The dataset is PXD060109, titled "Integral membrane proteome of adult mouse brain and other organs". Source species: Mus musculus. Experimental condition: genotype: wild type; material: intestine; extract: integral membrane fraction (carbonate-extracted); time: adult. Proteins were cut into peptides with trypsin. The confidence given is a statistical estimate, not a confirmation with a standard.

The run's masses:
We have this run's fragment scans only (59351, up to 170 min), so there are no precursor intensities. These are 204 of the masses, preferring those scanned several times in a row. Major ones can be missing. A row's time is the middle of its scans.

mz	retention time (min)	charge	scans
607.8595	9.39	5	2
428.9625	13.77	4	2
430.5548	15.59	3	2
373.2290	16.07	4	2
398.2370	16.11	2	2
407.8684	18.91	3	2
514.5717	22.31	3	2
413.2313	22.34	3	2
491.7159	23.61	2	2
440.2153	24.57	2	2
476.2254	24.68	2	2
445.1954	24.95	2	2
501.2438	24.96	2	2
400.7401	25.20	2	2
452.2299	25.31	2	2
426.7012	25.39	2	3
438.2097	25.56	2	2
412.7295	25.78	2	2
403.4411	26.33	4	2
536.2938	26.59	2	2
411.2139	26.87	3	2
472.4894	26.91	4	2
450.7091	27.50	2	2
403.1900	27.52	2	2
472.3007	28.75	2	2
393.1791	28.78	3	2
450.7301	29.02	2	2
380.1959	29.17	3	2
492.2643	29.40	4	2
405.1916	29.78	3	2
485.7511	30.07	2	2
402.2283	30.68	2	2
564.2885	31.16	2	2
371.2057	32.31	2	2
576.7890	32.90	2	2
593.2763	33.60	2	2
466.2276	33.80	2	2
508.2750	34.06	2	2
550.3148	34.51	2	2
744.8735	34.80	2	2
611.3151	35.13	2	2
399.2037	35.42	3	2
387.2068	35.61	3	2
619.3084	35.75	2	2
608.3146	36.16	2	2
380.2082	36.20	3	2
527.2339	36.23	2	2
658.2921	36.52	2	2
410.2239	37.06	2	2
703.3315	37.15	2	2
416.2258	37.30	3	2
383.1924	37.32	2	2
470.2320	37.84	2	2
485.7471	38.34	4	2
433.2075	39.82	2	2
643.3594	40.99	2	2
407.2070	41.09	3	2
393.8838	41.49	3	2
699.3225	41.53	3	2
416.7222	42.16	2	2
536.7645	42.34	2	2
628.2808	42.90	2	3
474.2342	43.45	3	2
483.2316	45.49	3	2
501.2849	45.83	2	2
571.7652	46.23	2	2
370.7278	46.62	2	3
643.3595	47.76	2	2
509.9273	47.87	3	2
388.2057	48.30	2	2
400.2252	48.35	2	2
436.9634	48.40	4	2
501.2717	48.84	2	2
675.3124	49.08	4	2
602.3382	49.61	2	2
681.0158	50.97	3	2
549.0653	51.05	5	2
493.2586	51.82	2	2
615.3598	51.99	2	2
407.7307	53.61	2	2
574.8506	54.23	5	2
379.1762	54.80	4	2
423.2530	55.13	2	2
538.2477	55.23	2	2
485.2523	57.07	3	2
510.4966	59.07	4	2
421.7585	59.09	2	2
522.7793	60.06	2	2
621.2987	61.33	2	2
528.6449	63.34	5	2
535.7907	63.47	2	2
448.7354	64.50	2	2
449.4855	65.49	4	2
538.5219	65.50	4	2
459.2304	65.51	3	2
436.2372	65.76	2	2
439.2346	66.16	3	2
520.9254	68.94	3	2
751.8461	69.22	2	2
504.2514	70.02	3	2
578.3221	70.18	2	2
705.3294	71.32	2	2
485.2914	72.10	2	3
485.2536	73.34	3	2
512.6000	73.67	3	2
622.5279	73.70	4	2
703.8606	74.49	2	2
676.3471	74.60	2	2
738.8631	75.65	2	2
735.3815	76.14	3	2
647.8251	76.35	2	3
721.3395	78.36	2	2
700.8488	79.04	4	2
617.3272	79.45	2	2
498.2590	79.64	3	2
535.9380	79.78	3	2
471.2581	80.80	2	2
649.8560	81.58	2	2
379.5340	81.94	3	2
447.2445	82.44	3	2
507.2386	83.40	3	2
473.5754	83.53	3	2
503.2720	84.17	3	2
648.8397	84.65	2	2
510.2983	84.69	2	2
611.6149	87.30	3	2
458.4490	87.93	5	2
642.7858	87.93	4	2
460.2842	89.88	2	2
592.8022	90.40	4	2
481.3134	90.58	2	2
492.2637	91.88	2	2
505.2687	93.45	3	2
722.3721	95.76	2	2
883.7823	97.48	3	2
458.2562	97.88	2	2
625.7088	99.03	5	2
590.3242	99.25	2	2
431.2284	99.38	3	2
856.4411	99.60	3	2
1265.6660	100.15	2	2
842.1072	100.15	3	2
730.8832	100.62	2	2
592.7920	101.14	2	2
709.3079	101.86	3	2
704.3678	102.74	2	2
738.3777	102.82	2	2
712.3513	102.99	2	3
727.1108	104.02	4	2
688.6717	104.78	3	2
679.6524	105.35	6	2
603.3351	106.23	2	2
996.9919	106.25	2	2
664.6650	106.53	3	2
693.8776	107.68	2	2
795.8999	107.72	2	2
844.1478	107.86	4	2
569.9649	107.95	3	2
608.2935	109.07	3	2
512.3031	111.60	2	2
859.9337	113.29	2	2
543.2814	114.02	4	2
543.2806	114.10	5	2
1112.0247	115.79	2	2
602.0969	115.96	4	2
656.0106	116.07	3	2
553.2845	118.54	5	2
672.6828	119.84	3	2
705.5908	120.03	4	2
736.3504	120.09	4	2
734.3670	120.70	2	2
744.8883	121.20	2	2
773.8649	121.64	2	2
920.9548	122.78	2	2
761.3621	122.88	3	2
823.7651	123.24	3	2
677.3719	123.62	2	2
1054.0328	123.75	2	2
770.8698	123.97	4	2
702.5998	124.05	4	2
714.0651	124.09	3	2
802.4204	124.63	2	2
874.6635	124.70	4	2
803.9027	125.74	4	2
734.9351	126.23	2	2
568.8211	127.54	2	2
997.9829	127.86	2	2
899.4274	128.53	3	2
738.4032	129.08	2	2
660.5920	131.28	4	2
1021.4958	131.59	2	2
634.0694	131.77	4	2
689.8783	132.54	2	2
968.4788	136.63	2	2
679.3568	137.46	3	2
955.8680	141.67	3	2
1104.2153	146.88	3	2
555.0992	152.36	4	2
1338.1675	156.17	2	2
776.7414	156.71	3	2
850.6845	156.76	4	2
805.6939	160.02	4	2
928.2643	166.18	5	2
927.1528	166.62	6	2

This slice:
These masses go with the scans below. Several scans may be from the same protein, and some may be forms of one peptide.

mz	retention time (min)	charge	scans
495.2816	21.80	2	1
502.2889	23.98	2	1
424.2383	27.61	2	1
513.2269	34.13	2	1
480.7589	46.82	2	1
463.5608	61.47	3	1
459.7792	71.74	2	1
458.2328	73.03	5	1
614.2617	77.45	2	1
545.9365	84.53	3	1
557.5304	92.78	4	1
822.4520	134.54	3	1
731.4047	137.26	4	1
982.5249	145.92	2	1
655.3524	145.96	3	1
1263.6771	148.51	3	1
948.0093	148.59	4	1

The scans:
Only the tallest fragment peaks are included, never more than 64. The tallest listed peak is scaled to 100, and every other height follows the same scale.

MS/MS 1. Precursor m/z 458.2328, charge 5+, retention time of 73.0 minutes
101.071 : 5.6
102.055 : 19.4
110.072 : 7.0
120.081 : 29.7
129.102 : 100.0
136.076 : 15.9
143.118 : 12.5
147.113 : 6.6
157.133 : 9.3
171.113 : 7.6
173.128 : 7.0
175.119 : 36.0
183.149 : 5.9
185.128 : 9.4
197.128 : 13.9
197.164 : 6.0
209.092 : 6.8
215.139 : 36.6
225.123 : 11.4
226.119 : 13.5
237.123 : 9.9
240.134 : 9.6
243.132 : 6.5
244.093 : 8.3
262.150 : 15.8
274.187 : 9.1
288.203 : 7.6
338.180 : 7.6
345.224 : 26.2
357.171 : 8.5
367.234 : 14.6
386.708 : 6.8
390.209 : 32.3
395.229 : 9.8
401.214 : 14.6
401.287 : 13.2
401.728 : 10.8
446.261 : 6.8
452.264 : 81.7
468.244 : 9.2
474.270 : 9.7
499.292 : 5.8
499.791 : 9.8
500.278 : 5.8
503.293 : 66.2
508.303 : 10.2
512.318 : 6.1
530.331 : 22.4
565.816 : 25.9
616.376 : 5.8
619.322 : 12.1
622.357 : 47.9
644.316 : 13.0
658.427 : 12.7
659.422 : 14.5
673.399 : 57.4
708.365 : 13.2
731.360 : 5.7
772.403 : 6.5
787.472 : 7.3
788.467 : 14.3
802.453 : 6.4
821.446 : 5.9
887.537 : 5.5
Peak identities: y1 +R = 175.12, y2 +V = 274.19, y3 +A = 345.22, y4 +E = 474.27, y6 +SF = 708.37, y7 +L = 821.45, y16+++ = 644.32, imm E = 102.06, imm H = 110.07, imm F = 120.08
Putative IDs:
1. IDKPLC[+71.0371]HSEDEKLSFEAVR (30%)
2. other (70%)

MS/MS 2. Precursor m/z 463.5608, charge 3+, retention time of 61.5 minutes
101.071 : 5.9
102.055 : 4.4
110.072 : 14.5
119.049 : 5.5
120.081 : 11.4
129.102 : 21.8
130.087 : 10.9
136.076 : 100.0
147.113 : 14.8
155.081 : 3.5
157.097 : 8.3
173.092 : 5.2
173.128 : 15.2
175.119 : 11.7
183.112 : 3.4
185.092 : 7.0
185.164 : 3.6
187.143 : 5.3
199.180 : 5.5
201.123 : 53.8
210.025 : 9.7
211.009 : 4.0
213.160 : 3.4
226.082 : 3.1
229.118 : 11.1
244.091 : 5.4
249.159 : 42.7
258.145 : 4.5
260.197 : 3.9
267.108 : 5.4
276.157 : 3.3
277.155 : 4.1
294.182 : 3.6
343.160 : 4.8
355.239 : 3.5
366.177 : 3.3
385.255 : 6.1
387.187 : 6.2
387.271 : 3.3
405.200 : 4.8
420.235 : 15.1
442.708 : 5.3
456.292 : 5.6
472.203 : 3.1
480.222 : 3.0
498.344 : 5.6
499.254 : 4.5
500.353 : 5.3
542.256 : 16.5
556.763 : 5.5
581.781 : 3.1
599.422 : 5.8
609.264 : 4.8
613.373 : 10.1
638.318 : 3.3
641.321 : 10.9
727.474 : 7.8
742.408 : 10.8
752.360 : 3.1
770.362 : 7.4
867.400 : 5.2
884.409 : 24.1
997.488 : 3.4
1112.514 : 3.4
Peak identities: y1 +K = 147.11, y2 +E = 276.16, y3 +E = 405.20, y4 +H = 542.26, y5 +V = 641.32, y6 +E = 770.36, y7 +N = 884.41, y7++ = 442.71, y8 +I = 997.49, y8++ = 499.25, y9 +D = 1112.51, y9++ = 556.76, b2 +YI = 277.16, y1-H2O = 129.10, y1-NH3 = 130.09, y2-H2O = 258.15, y3-H2O = 387.19, y6-H2O = 752.36, y7-NH3 = 867.40, a2 = 249.16, internal ID-CO = 201.12, internal NE-H2O = 226.08, internal ID = 229.12, internal NE = 244.09, internal HE = 267.11, internal DIN = 343.16, internal EVH = 366.18, internal DINE = 472.20, internal NEVH = 480.22, imm E = 102.06, imm H = 110.07, imm Y = 136.08
Putative IDs:
1. YIDINEVHEEK (99%)

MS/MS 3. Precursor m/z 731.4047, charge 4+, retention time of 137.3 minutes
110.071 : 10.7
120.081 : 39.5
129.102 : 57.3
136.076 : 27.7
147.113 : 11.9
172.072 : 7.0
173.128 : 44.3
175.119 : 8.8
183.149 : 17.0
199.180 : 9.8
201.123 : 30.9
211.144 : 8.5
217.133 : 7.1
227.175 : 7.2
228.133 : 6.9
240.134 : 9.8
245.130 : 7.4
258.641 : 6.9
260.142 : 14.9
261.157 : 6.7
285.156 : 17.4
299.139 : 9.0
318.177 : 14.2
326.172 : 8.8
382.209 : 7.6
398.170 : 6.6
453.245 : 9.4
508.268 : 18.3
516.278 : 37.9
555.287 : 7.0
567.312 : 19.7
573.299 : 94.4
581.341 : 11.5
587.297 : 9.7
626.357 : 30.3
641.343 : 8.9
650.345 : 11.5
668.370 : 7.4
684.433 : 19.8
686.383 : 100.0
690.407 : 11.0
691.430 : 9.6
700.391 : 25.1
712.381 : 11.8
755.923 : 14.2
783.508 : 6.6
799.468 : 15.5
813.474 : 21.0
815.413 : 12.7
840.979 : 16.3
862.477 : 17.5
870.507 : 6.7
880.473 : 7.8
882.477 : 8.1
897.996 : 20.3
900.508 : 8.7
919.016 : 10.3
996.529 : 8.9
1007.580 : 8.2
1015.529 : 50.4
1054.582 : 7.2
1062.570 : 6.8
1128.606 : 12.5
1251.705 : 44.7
Peak identities: y1 +K = 147.11, y3 +GG = 261.16, y4 +G = 318.18, y6 +PT = 516.28, y6++ = 258.64, y7 +G = 573.30, y8 +L = 686.38, y9 +I = 799.47, y10 +A = 870.51, y14 = 1251.71, y14++ = 626.36, y15++ +K = 690.41, y16++ +M = 755.92, y18++ +GI = 840.98, y19++ +N = 898.00, b2 +TV = 201.12, b5 +EKE = 587.30, b6 +I = 700.39, b7 +L = 813.47, b8 +S = 900.51, b9 +D = 1015.53, b9++ = 508.27, b10 +I = 1128.61, b12++ +NG = 650.35, b20++ = 1062.57, y1-H2O = 129.10, y7-H2O = 555.29, y8-H2O = 668.37, b12-H2O++ = 641.34, a2 = 173.13, internal NG = 172.07, internal IL-CO = 199.18, internal IL = 227.18, internal IN = 228.13, internal IM = 245.13, internal MK = 260.14, internal ING = 285.16, internal PGLN = 382.21, internal PGLNA = 453.25
Putative IDs:
1. TVEKEILSDINGIMKPGLNAILGPTGGGK (99%)

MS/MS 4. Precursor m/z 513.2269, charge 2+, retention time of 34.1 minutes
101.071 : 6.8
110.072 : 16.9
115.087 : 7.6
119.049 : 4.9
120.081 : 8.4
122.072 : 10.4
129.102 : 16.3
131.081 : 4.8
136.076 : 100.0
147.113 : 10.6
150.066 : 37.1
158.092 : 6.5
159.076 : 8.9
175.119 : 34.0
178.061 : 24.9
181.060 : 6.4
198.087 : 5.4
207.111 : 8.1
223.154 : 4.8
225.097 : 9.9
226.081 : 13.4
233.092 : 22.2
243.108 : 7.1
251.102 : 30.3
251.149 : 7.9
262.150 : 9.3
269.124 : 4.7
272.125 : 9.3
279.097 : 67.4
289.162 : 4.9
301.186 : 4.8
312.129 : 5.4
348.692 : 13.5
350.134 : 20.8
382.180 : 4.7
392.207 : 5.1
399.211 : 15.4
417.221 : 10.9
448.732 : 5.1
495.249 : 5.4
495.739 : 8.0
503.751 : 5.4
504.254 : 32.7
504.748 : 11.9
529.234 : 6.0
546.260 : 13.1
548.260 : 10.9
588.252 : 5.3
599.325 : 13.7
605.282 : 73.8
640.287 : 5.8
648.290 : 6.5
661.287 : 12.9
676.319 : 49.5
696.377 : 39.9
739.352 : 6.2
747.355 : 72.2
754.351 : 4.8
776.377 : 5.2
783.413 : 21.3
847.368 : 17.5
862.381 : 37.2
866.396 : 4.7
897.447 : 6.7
Peak identities: y1 +R = 175.12, y2 +N = 289.16, y3 +Q = 417.22, y4 +M = 548.26, y5 +G = 605.28, y6 +A = 676.32, y7 +A = 747.36, y8 +D = 862.38, b2 +YD = 279.10, b3 +A = 350.13, y1-NH3 = 158.09, y3-H2O = 399.21, y5-NH3 = 588.25, a2 = 251.10, internal QN = 243.11, imm Q = 101.07, imm Y = 136.08
Putative IDs:
1. YDAAGMQNR (99%)

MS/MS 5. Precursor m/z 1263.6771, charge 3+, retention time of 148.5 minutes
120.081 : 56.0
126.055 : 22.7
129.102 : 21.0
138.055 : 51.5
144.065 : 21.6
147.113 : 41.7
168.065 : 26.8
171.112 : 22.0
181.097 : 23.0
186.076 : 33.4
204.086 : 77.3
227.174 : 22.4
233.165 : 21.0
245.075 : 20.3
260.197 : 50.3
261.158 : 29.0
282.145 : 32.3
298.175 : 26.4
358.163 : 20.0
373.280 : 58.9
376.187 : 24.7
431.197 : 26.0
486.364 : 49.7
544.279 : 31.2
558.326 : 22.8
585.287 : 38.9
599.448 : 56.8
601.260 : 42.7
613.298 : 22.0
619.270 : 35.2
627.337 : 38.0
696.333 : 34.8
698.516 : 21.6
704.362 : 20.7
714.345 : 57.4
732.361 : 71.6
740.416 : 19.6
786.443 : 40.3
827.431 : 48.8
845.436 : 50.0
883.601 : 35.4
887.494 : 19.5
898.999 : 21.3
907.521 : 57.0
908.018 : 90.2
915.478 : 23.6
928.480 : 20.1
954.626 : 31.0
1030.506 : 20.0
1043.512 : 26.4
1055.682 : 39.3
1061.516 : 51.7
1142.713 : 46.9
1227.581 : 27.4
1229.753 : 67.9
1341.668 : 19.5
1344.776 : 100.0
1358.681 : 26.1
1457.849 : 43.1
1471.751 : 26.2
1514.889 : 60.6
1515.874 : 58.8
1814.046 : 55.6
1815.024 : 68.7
Peak identities: y1 +K = 147.11, y2 +L = 260.20, y3 +L = 373.28, y4 +L = 486.36, y5 +L = 599.45, y6 +V = 698.52, y8 +NA = 883.60, y9 +A = 954.63, y10 +T = 1055.68, y11 +S = 1142.71, y12 +S = 1229.75, y13 +D = 1344.78, y14 +L = 1457.85, y15 +G = 1514.89, y18 +PTT = 1814.05, y18++ = 907.52, b6 = 619.27, b7 +L = 732.36, b8 +I = 845.44, b10 +TD = 1061.52, b13 +PSI = 1358.68, b14 +L = 1471.75, y1-H2O = 129.10, y18-NH3++ = 899.00, b6-H2O = 601.26, b7-H2O = 714.35, b8-H2O = 827.43, b9-H2O = 928.48, b10-H2O = 1043.51, b12-H2O = 1227.58, a7 = 704.36, internal IG = 171.11, internal LI = 227.17, internal LF-CO = 233.17, internal DE = 245.08, internal LF = 261.16, internal PSI = 298.18, internal LDE = 358.16, internal FLD = 376.19, internal IGME = 431.20, internal PSILF = 558.33, internal PTTGLD = 585.29, imm F = 120.08, y18++ M+1 = 908.02
Putative IDs:
1. TSIGMELITDPSILFLDEPTTGLDSSTANAVLLLLK (99%)

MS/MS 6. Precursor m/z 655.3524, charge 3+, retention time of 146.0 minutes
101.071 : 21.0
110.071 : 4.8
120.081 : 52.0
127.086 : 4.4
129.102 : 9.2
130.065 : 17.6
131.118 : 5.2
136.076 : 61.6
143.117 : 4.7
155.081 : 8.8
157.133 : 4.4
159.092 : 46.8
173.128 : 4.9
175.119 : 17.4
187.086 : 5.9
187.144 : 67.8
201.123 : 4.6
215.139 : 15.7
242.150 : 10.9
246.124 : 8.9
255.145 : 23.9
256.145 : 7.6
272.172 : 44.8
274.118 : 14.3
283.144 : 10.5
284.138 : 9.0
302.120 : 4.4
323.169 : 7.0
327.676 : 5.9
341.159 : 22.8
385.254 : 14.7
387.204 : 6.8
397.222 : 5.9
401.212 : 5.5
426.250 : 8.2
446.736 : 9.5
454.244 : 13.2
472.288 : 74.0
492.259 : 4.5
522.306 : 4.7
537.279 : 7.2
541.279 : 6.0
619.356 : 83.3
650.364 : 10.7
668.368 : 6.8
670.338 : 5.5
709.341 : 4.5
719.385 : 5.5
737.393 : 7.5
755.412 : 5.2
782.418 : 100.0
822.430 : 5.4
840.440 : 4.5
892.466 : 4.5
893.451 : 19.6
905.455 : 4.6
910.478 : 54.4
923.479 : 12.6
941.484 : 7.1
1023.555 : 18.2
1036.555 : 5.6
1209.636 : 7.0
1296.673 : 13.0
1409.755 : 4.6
Peak identities: y1 +R = 175.12, y2 +P = 272.17, y3 +I = 385.25, y4 +S = 472.29, y5 +F = 619.36, y6 +Y = 782.42, y7 +Q = 910.48, y8 +L = 1023.56, y9 +W = 1209.64, y10 +S = 1296.67, y11 +L = 1409.76, b2 +TI = 215.14, b7 = 755.41, b8 +W = 941.48, y2-NH3 = 255.15, y7-H2O = 892.47, y7-NH3 = 893.45, y7-H2O++ = 446.74, b5-H2O = 537.28, b6-H2O = 650.36, b7-H2O = 737.39, b8-H2O = 923.48, b9-H2O = 1036.56, a2 = 187.14, internal GP-CO = 127.09, internal GP = 155.08, internal LS-CO = 173.13, internal LS = 201.12, internal LQ = 242.15, internal SW-CO = 246.12, internal PW-CO = 256.15, internal SW = 274.12, internal PW = 284.14, internal GPW = 341.16, internal WLS = 387.20, internal PWL = 397.22, internal IGPW = 454.24, internal PWLSW = 670.34, imm Q = 101.07, imm F = 120.08, imm Y = 136.08, imm W = 159.09
Putative IDs:
1. TIGPWLSWLQYFSIPR (99%)

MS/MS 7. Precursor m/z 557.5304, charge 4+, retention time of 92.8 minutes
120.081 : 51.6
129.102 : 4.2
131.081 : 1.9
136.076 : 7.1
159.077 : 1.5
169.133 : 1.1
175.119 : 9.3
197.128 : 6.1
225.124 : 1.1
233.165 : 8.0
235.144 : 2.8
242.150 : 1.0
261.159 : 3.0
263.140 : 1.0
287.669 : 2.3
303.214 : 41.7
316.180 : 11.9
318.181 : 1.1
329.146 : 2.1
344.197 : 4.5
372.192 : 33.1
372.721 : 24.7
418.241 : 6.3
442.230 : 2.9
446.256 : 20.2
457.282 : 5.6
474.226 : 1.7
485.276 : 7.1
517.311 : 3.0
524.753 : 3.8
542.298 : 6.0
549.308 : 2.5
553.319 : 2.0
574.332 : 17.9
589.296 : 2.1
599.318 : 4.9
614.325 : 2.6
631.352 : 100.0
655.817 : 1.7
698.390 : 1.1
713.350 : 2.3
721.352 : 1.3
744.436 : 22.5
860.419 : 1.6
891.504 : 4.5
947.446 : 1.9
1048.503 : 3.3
Peak identities: y1 +R = 175.12, y4 +HQL = 553.32, y5 +C[+57.0215] = 713.35, y6 +F = 860.42, y7 +S = 947.45, y7++ = 474.23, y8 +T = 1048.50, y8++ = 524.75, y10++ +YV = 655.82, b2 +GT = 159.08, b7 = 721.35, a2 = 131.08, imm F = 120.08, imm Y = 136.08
Putative IDs:
1. GTSAFKEPVYVTSFC[+57.0215]HQLR (99%)

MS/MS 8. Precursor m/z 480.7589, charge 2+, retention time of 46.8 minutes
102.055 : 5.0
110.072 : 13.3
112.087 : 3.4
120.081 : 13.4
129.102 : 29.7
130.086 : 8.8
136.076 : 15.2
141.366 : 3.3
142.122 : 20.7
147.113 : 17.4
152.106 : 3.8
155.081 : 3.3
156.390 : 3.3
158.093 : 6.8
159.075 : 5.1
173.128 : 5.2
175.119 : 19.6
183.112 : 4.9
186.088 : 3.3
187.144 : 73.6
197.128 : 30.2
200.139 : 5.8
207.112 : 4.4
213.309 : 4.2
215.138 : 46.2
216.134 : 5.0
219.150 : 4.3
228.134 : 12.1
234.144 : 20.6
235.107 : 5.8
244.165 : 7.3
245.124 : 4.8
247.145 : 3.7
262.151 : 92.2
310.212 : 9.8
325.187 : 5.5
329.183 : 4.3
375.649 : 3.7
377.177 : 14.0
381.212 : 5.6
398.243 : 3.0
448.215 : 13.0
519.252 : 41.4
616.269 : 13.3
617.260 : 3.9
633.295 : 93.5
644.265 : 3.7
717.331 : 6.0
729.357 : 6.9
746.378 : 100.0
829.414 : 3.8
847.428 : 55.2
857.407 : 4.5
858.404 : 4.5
Peak identities: y1 +R = 175.12, y2 +S = 262.15, y3 +D = 377.18, y4 +A = 448.22, y5 +A = 519.25, y6 +N = 633.30, y7 +L = 746.38, y8 +T = 847.43, b2 +IT = 215.14, y1-NH3 = 158.09, y2-NH3 = 245.12, y6-NH3 = 616.27, y7-NH3 = 729.36, y8-H2O = 829.41, b2-H2O = 197.13, b3-H2O = 310.21, a2 = 187.14, internal NA = 186.09, internal LN-CO = 200.14, internal LN = 228.13, internal TLN = 329.18, imm R-NH3 = 112.09
Putative IDs:
1. ITLNAADSR (99%)

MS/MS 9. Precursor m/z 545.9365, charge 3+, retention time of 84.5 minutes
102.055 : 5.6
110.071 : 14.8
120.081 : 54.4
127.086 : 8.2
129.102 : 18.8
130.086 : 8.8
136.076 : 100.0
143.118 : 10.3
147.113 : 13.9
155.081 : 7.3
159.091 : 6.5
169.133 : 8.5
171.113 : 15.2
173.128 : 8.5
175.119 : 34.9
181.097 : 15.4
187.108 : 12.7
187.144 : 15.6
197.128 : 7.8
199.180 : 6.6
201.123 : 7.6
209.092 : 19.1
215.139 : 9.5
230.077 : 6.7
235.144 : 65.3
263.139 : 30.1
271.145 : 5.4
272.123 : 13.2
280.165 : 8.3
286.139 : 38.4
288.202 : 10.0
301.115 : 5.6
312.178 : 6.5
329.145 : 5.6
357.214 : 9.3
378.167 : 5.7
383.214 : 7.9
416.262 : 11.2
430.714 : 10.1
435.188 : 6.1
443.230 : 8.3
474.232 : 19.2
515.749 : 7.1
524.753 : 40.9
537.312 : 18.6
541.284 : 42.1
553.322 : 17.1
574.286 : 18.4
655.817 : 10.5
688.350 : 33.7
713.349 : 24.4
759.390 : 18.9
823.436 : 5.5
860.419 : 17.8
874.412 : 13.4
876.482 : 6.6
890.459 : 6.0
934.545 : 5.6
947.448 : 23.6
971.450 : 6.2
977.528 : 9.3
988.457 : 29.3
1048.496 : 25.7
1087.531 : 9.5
Relative to scan 7, this peptide measures about 591.30 Da lighter. Shared peaks include that scan's y4, y5, y6, y7, y7++, y8, y8++ and y10++.
Peak identities: y1 +R = 175.12, y2 +L = 288.20, y3 +Q = 416.26, y4 +H = 553.32, y5 +C[+57.0215] = 713.35, y6 +F = 860.42, y6++ = 430.71, y7 +S = 947.45, y7++ = 474.23, y8 +T = 1048.50, y8++ = 524.75, y9++ +V = 574.29, y10++ +Y = 655.82, y8-H2O++ = 515.75, b2-H2O = 209.09, a1 = 102.06, internal PV-CO = 169.13, internal VT-CO = 173.13, internal PV = 197.13, internal VT = 201.12, internal VY-CO = 235.14, internal VY = 263.14, imm H = 110.07, imm F = 120.08, imm Y = 136.08
Putative IDs:
1. EPVYVTSFC[+57.0215]HQLR (99%)

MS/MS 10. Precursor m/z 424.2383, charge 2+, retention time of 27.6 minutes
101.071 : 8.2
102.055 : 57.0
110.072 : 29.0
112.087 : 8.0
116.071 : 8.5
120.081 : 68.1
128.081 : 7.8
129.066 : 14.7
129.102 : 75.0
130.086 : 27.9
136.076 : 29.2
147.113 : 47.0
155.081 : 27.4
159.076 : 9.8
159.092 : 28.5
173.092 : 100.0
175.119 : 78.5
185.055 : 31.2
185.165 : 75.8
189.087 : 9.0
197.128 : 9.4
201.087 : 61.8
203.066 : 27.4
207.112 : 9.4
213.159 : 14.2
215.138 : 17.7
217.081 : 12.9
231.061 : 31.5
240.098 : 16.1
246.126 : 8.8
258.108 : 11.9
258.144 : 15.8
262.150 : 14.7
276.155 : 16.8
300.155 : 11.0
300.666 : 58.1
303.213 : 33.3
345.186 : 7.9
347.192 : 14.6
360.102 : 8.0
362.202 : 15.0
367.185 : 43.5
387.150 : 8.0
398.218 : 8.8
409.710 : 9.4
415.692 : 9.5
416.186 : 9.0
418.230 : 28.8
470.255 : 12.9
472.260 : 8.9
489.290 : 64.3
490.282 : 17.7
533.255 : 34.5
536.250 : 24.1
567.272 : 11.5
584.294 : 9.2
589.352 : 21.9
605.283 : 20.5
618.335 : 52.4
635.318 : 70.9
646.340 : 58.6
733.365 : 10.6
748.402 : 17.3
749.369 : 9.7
Peak identities: y1 +K = 147.11, y3 +NT = 362.20, y4 +C[+71.0371] = 536.25, y5 +V = 635.32, y6 +I = 748.40, b2 +VI = 213.16, y1-H2O = 129.10, y1-NH3 = 130.09, a2 = 185.17
Putative IDs:
1. VIVC[+71.0371]NTK (90%)

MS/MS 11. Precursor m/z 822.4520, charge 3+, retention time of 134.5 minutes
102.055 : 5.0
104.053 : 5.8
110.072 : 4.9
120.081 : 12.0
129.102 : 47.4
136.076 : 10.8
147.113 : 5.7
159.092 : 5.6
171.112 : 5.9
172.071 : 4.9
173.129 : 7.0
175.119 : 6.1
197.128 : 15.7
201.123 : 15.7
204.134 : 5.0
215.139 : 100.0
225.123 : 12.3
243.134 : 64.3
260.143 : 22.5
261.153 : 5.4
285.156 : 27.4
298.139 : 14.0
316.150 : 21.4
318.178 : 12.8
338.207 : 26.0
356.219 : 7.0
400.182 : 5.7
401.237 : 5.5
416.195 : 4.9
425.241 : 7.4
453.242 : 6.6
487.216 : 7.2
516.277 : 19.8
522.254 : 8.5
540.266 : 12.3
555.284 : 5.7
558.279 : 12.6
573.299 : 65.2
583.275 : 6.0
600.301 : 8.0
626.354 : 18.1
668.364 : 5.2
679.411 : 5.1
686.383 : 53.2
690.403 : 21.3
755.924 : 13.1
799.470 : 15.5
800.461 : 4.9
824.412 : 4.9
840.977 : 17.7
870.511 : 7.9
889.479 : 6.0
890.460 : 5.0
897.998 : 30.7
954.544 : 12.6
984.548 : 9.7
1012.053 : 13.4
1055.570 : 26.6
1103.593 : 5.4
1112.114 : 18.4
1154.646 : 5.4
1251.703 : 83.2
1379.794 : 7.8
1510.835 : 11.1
Relative to scan 3, this peptide measures about 457.26 Da lighter. Shared peaks include scan 3's y9, y10, y14, y14++, y15++, y16++, y18++ and y19++. Shifted by that mass: scan 3's b6 to 243.13 (b2 here), b7 to 356.22 (b3 here), b9 to 558.28 (b5 here).
Peak identities: y1 +K = 147.11, y2 +G = 204.13, y3 +G = 261.15, y4 +G = 318.18, y6 +PT = 516.28, y7 +G = 573.30, y8 +L = 686.38, y9 +I = 799.47, y10 +A = 870.51, y11 +N = 984.55, y13 +GL = 1154.65, y14 +P = 1251.70, y14++ = 626.35, y15 +K = 1379.79, y15++ = 690.40, y16 +M = 1510.84, y16++ = 755.92, y18++ +GI = 840.98, y19++ +N = 898.00, y20++ +I = 954.54, y21++ +D = 1012.05, y22++ +S = 1055.57, y23++ +L = 1112.11, b2 +EI = 243.13, b3 +L = 356.22, b5 +SD = 558.28, y1-H2O = 129.10, y7-H2O = 555.28, y19-NH3++ = 889.48, y23-NH3++ = 1103.59, b2-H2O = 225.12, b3-H2O = 338.21, b4-H2O = 425.24, b5-H2O = 540.27, b8-H2O = 824.41, a1 = 102.06, a2 = 215.14, internal GI = 171.11, internal NG = 172.07, internal LS-CO = 173.13, internal LS = 201.12, internal MK = 260.14, internal ING = 285.16, internal LSD-H2O = 298.14, internal LSD = 316.15, internal DING = 400.18, internal NGIM = 416.20, internal PGLNA = 453.24, imm M = 104.05
Putative IDs:
1. EILSDINGIMKPGLNAILGPTGGGK (99%)

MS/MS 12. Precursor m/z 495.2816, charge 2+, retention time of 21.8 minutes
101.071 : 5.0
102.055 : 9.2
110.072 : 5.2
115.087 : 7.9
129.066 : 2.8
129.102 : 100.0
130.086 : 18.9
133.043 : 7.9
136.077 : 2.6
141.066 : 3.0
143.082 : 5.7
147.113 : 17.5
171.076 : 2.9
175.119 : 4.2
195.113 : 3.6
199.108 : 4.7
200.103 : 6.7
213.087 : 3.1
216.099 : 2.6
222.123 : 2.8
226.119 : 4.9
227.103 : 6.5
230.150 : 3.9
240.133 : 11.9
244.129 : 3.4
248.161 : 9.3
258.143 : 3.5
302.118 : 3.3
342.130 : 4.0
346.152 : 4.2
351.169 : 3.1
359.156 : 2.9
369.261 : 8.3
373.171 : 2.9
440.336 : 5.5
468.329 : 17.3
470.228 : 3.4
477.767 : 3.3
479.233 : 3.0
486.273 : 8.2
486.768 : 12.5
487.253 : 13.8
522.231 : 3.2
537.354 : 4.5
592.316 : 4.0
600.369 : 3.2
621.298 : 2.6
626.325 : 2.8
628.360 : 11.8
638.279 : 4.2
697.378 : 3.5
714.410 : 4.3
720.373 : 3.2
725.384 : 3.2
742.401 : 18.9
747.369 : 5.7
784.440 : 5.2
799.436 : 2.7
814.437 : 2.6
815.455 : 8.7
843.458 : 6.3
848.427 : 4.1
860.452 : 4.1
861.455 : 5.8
Peak identities: y1 +K = 147.11, y2 +T = 248.16, y4 +C[+57.0215]N = 522.23, y5 +V = 621.30, b3 +RVI = 369.26, b4 +V = 468.33, b5 +C[+57.0215] = 628.36, b6 +N = 742.40, b7 +T = 843.46, y1-H2O = 129.10, y1-NH3 = 130.09, y2-H2O = 230.15, a4 = 440.34, a5 = 600.37, a6 = 714.41, a7 = 815.46, parent-H2O++ = 486.27, parent-NH3++ = 486.77, imm C(cam) = 133.04
Putative IDs:
1. RVIVC[+57.0215]NTK (99%)
Probable co-eluting peptide: AAGAQIQGM[+15.9949]K [z=2] - b2 = 143.08, b3 = 200.10, y3 = 351.17, y5 = 592.32, y6 = 720.37, y8 = 848.43

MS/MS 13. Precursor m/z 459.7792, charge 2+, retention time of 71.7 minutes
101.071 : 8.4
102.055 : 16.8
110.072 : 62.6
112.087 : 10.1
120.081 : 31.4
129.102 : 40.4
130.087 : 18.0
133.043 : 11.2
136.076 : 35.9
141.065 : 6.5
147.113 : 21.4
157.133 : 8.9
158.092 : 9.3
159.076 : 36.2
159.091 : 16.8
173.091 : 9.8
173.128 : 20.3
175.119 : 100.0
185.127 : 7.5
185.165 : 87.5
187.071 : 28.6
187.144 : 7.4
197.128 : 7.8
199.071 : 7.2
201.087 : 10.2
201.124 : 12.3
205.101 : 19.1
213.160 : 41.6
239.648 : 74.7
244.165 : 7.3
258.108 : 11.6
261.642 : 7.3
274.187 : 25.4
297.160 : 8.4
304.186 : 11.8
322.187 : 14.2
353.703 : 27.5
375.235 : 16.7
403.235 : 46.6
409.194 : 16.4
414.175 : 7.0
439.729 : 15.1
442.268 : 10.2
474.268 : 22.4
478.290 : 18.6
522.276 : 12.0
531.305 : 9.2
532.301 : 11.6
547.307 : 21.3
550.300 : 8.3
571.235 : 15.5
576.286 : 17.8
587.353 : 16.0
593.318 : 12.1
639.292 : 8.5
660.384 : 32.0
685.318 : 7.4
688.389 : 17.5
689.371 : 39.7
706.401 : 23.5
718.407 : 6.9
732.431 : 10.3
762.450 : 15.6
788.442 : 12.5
Peak identities: y1 +R = 175.12, y3 +FR = 478.29, y4 +D = 593.32, y4++ = 297.16, y5 +L = 706.40, y5++ = 353.70, y6++ +V = 403.24, b2 +IV = 213.16, y1-NH3 = 158.09, y4-NH3 = 576.29, y5-H2O = 688.39, y5-NH3 = 689.37, y6-NH3 = 788.44, a2 = 185.17, imm R-NH3 = 112.09, imm F = 120.08
Putative IDs:
1. IVLDFRR (98%)

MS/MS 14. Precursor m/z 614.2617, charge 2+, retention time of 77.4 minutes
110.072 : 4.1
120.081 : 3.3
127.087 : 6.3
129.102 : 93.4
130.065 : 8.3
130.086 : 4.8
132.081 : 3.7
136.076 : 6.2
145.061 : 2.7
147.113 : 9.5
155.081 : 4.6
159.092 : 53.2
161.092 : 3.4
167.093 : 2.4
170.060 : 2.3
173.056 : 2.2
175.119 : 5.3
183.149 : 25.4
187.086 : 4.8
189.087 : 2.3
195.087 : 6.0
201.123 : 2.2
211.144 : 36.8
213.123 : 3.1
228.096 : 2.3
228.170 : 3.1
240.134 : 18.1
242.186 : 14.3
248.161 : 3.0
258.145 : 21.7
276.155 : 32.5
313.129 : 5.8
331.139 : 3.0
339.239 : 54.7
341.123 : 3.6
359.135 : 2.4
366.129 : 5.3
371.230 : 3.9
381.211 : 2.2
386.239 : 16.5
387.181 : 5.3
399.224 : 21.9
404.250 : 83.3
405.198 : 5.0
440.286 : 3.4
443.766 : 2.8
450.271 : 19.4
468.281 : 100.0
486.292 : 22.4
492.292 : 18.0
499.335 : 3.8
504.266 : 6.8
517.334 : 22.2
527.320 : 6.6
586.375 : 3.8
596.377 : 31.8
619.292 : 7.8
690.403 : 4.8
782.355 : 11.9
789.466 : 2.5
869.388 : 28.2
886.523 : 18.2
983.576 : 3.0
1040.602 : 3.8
Peak identities: y1 +K = 147.11, y2 +E = 276.16, y3 +E = 405.20, y4 +V = 504.27, y5 +D = 619.29, y6 +Y = 782.36, y7 +S = 869.39, b2 +N[+0.9840]G = 173.06, b3 +W = 359.14, y1-H2O = 129.10, y1-NH3 = 130.09, y2-H2O = 258.15, b3-H2O = 341.12, a2 = 145.06, a3 = 331.14, internal SYD = 366.13, imm Y = 136.08, imm W = 159.09
Putative IDs:
1. N[+0.9840]GWSYDVEEK (98%)

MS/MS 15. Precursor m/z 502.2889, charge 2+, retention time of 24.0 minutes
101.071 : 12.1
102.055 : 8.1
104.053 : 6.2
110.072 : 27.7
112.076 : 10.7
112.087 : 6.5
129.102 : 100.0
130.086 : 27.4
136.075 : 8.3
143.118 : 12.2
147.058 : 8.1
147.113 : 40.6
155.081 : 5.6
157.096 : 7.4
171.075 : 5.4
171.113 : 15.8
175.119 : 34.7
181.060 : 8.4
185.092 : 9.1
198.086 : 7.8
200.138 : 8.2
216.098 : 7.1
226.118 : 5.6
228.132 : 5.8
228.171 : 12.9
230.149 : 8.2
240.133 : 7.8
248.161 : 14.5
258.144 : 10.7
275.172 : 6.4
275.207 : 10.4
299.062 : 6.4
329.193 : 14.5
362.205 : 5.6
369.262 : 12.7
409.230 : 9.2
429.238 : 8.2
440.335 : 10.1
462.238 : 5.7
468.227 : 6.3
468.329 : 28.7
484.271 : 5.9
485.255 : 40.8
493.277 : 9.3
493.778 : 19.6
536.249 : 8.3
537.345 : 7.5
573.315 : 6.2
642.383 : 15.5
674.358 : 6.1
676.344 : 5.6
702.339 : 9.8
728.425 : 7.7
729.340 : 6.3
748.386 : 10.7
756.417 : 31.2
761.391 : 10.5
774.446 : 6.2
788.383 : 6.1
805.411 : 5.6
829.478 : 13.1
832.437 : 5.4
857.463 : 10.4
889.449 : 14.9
Against scan 12, the neutral mass is about 14.01 Da heavier. The peaks in common include scan 12's b3, b4, y1 and y2. Shifted by that mass: scan 12's b5 to 642.38, b6 to 756.42, b7 to 857.46, y4 to 536.25.
Peak identities: y1 +K = 147.11, y2 +T = 248.16, y3 +N = 362.21, y4 +C[+71.0371] = 536.25, b3 +RVI = 369.26, b4 +V = 468.33, b5 +C[+71.0371] = 642.38, b6 +N = 756.42, b7 +T = 857.46, b7++ = 429.24, y1-H2O = 129.10, y1-NH3 = 130.09, y2-H2O = 230.15, a4 = 440.34, a6 = 728.43, parent-H2O++ = 493.28, parent-NH3++ = 493.78, imm R-NH3 = 112.09
Putative IDs:
1. RVIVC[+71.0371]NTK (90%)

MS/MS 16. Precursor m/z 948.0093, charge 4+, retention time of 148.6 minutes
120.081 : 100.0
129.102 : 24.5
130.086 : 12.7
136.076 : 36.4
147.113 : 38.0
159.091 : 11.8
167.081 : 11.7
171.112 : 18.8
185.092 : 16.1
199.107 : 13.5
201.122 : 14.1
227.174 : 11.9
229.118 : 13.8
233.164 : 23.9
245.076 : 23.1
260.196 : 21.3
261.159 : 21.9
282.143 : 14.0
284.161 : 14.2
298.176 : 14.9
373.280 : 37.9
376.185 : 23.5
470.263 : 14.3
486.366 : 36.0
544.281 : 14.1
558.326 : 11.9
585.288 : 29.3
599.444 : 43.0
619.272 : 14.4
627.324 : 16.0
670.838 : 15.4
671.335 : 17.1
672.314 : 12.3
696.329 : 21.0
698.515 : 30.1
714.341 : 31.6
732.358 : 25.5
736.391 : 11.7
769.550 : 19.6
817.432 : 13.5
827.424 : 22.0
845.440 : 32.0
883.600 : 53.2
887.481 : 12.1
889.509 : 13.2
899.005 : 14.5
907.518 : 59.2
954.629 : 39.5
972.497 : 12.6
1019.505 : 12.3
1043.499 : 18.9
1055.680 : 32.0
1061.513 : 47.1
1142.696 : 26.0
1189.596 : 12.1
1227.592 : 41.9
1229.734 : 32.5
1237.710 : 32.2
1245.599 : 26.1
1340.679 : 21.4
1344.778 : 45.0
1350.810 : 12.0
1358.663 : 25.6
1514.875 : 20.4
Same neutral mass as scan 5, in a different charge state and at about the same time. The peaks in common include scan 5's y8, y9, y10, y11, y12, y13, y15 and y18++.
Peak identities: y1 +K = 147.11, y2 +L = 260.20, y3 +L = 373.28, y4 +L = 486.37, y5 +L = 599.44, y6 +V = 698.52, y7 +A = 769.55, y8 +N = 883.60, y9 +A = 954.63, y10 +T = 1055.68, y11 +S = 1142.70, y12 +S = 1229.73, y13 +D = 1344.78, y15 +GL = 1514.88, y18++ +PTT = 907.52, b6 = 619.27, b7 +L = 732.36, b8 +I = 845.44, b10 +TD = 1061.51, b12 +PS = 1245.60, b13 +I = 1358.66, y1-H2O = 129.10, y1-NH3 = 130.09, y18-NH3++ = 899.01, b3-H2O = 284.16, b7-H2O = 714.34, b8-H2O = 827.42, b10-H2O = 1043.50, b12-H2O = 1227.59, b13-H2O = 1340.68, internal PS-H2O = 167.08, internal IG = 171.11, internal PS = 185.09, internal PT = 199.11, internal SI = 201.12, internal LI = 227.17, internal LD = 229.12, internal LF-CO = 233.16, internal DE = 245.08, internal LF = 261.16, internal PSI = 298.18, internal FLD = 376.19, internal PTTGL = 470.26, internal PSILF = 558.33, internal PTTGLD = 585.29, imm F = 120.08
Putative IDs:
1. TSIGMELITDPSILFLDEPTTGLDSSTANAVLLLLK (99%)

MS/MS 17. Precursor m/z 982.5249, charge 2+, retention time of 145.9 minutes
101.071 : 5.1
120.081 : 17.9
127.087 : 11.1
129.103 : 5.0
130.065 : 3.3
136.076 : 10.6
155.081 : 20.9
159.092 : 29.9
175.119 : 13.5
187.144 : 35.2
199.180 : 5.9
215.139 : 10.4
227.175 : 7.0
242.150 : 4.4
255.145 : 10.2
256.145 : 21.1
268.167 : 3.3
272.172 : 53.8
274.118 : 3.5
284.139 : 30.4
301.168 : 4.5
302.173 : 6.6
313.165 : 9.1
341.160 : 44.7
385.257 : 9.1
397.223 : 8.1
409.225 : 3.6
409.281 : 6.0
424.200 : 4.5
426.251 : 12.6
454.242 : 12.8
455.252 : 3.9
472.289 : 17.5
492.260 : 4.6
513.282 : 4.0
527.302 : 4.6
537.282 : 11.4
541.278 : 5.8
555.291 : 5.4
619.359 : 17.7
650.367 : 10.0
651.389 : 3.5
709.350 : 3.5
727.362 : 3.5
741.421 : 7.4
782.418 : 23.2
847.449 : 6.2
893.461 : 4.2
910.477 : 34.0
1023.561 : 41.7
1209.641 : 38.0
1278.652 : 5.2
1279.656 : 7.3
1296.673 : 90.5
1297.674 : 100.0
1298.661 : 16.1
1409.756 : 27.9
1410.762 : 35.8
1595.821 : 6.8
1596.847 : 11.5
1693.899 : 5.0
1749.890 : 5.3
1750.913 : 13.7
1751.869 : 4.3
The same neutral mass as scan 6, in a different charge state and at about the same time. Shared peaks include that scan's y4, y5, y6, y7, y8, y9, y10 and y11.
Peak identities: y1 +R = 175.12, y2 +P = 272.17, y3 +I = 385.26, y4 +S = 472.29, y5 +F = 619.36, y6 +Y = 782.42, y7 +Q = 910.48, y8 +L = 1023.56, y9 +W = 1209.64, y10 +S = 1296.67, y11 +L = 1409.76, y12 +W = 1595.82, b2 +TI = 215.14, b5 +GPW = 555.29, y2-NH3 = 255.15, y10-H2O = 1278.65, y10-NH3 = 1279.66, b5-H2O = 537.28, b6-H2O = 650.37, a2 = 187.14, internal GP-CO = 127.09, internal GP = 155.08, internal LQ = 242.15, internal PW-CO = 256.15, internal IGP = 268.17, internal SW = 274.12, internal PW = 284.14, internal GPW = 341.16, internal PWL = 397.22, internal IGPW = 454.24, imm Q = 101.07, imm F = 120.08, imm Y = 136.08, imm W = 159.09, y10 M+1 = 1297.67, y11 M+1 = 1410.76
Putative IDs:
1. TIGPWLSWLQYFSIPR (99%)

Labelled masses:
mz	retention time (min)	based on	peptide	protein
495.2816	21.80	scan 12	RVIVC[+57.0215]NTK	Lgals3
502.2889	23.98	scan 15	RVIVC[+71.0371]NTK	Lgals3
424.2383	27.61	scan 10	VIVC[+71.0371]NTK	Lgals3
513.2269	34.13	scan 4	YDAAGMQNR	Abcg2
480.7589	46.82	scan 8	ITLNAADSR	Lrrc19
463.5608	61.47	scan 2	YIDINEVHEEK	Lrrc19
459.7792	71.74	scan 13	IVLDFRR	Lgals3
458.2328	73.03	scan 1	IDKPLC[+71.0371]HSEDEKLSFEAVR (only a guess)	Stim1, if the peptide is right
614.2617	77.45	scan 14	N[+0.9840]GWSYDVEEK	Ndufs4
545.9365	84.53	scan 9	EPVYVTSFC[+57.0215]HQLR	Abcg2
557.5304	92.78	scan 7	GTSAFKEPVYVTSFC[+57.0215]HQLR	Abcg2
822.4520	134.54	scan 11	EILSDINGIMKPGLNAILGPTGGGK	Abcg2
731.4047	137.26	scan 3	TVEKEILSDINGIMKPGLNAILGPTGGGK	Abcg2
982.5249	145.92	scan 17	TIGPWLSWLQYFSIPR	Abcg2
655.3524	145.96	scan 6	TIGPWLSWLQYFSIPR	Abcg2
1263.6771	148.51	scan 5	TSIGMELITDPSILFLDEPTTGLDSSTANAVLLLLK	Abcg2
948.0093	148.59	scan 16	TSIGMELITDPSILFLDEPTTGLDSSTANAVLLLLK	Abcg2

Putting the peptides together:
- Scans 2 and 8: 2 peptides of Leucine-rich repeat-containing protein 19 (Lrrc19, Q8BZT5). These scans cover residues 57-65 and 354-364 of its 364 residues.
- Scans 3, 4, 5, 6, 7, 9, 11, 16 and 17: 7 peptides of Broad substrate specificity ATP-binding cassette transporter ABCG2 (Abcg2, Q7TMS5). These scans cover residues 57-85, 193-228, 360-378, 418-426 and 560-575 of its 657 residues.
- Scans 10, 12, 13 and 15: 3 peptides of Galectin-3 (Lgals3, P16110). These scans cover residues 159-165 and 183-190 of its 264 residues.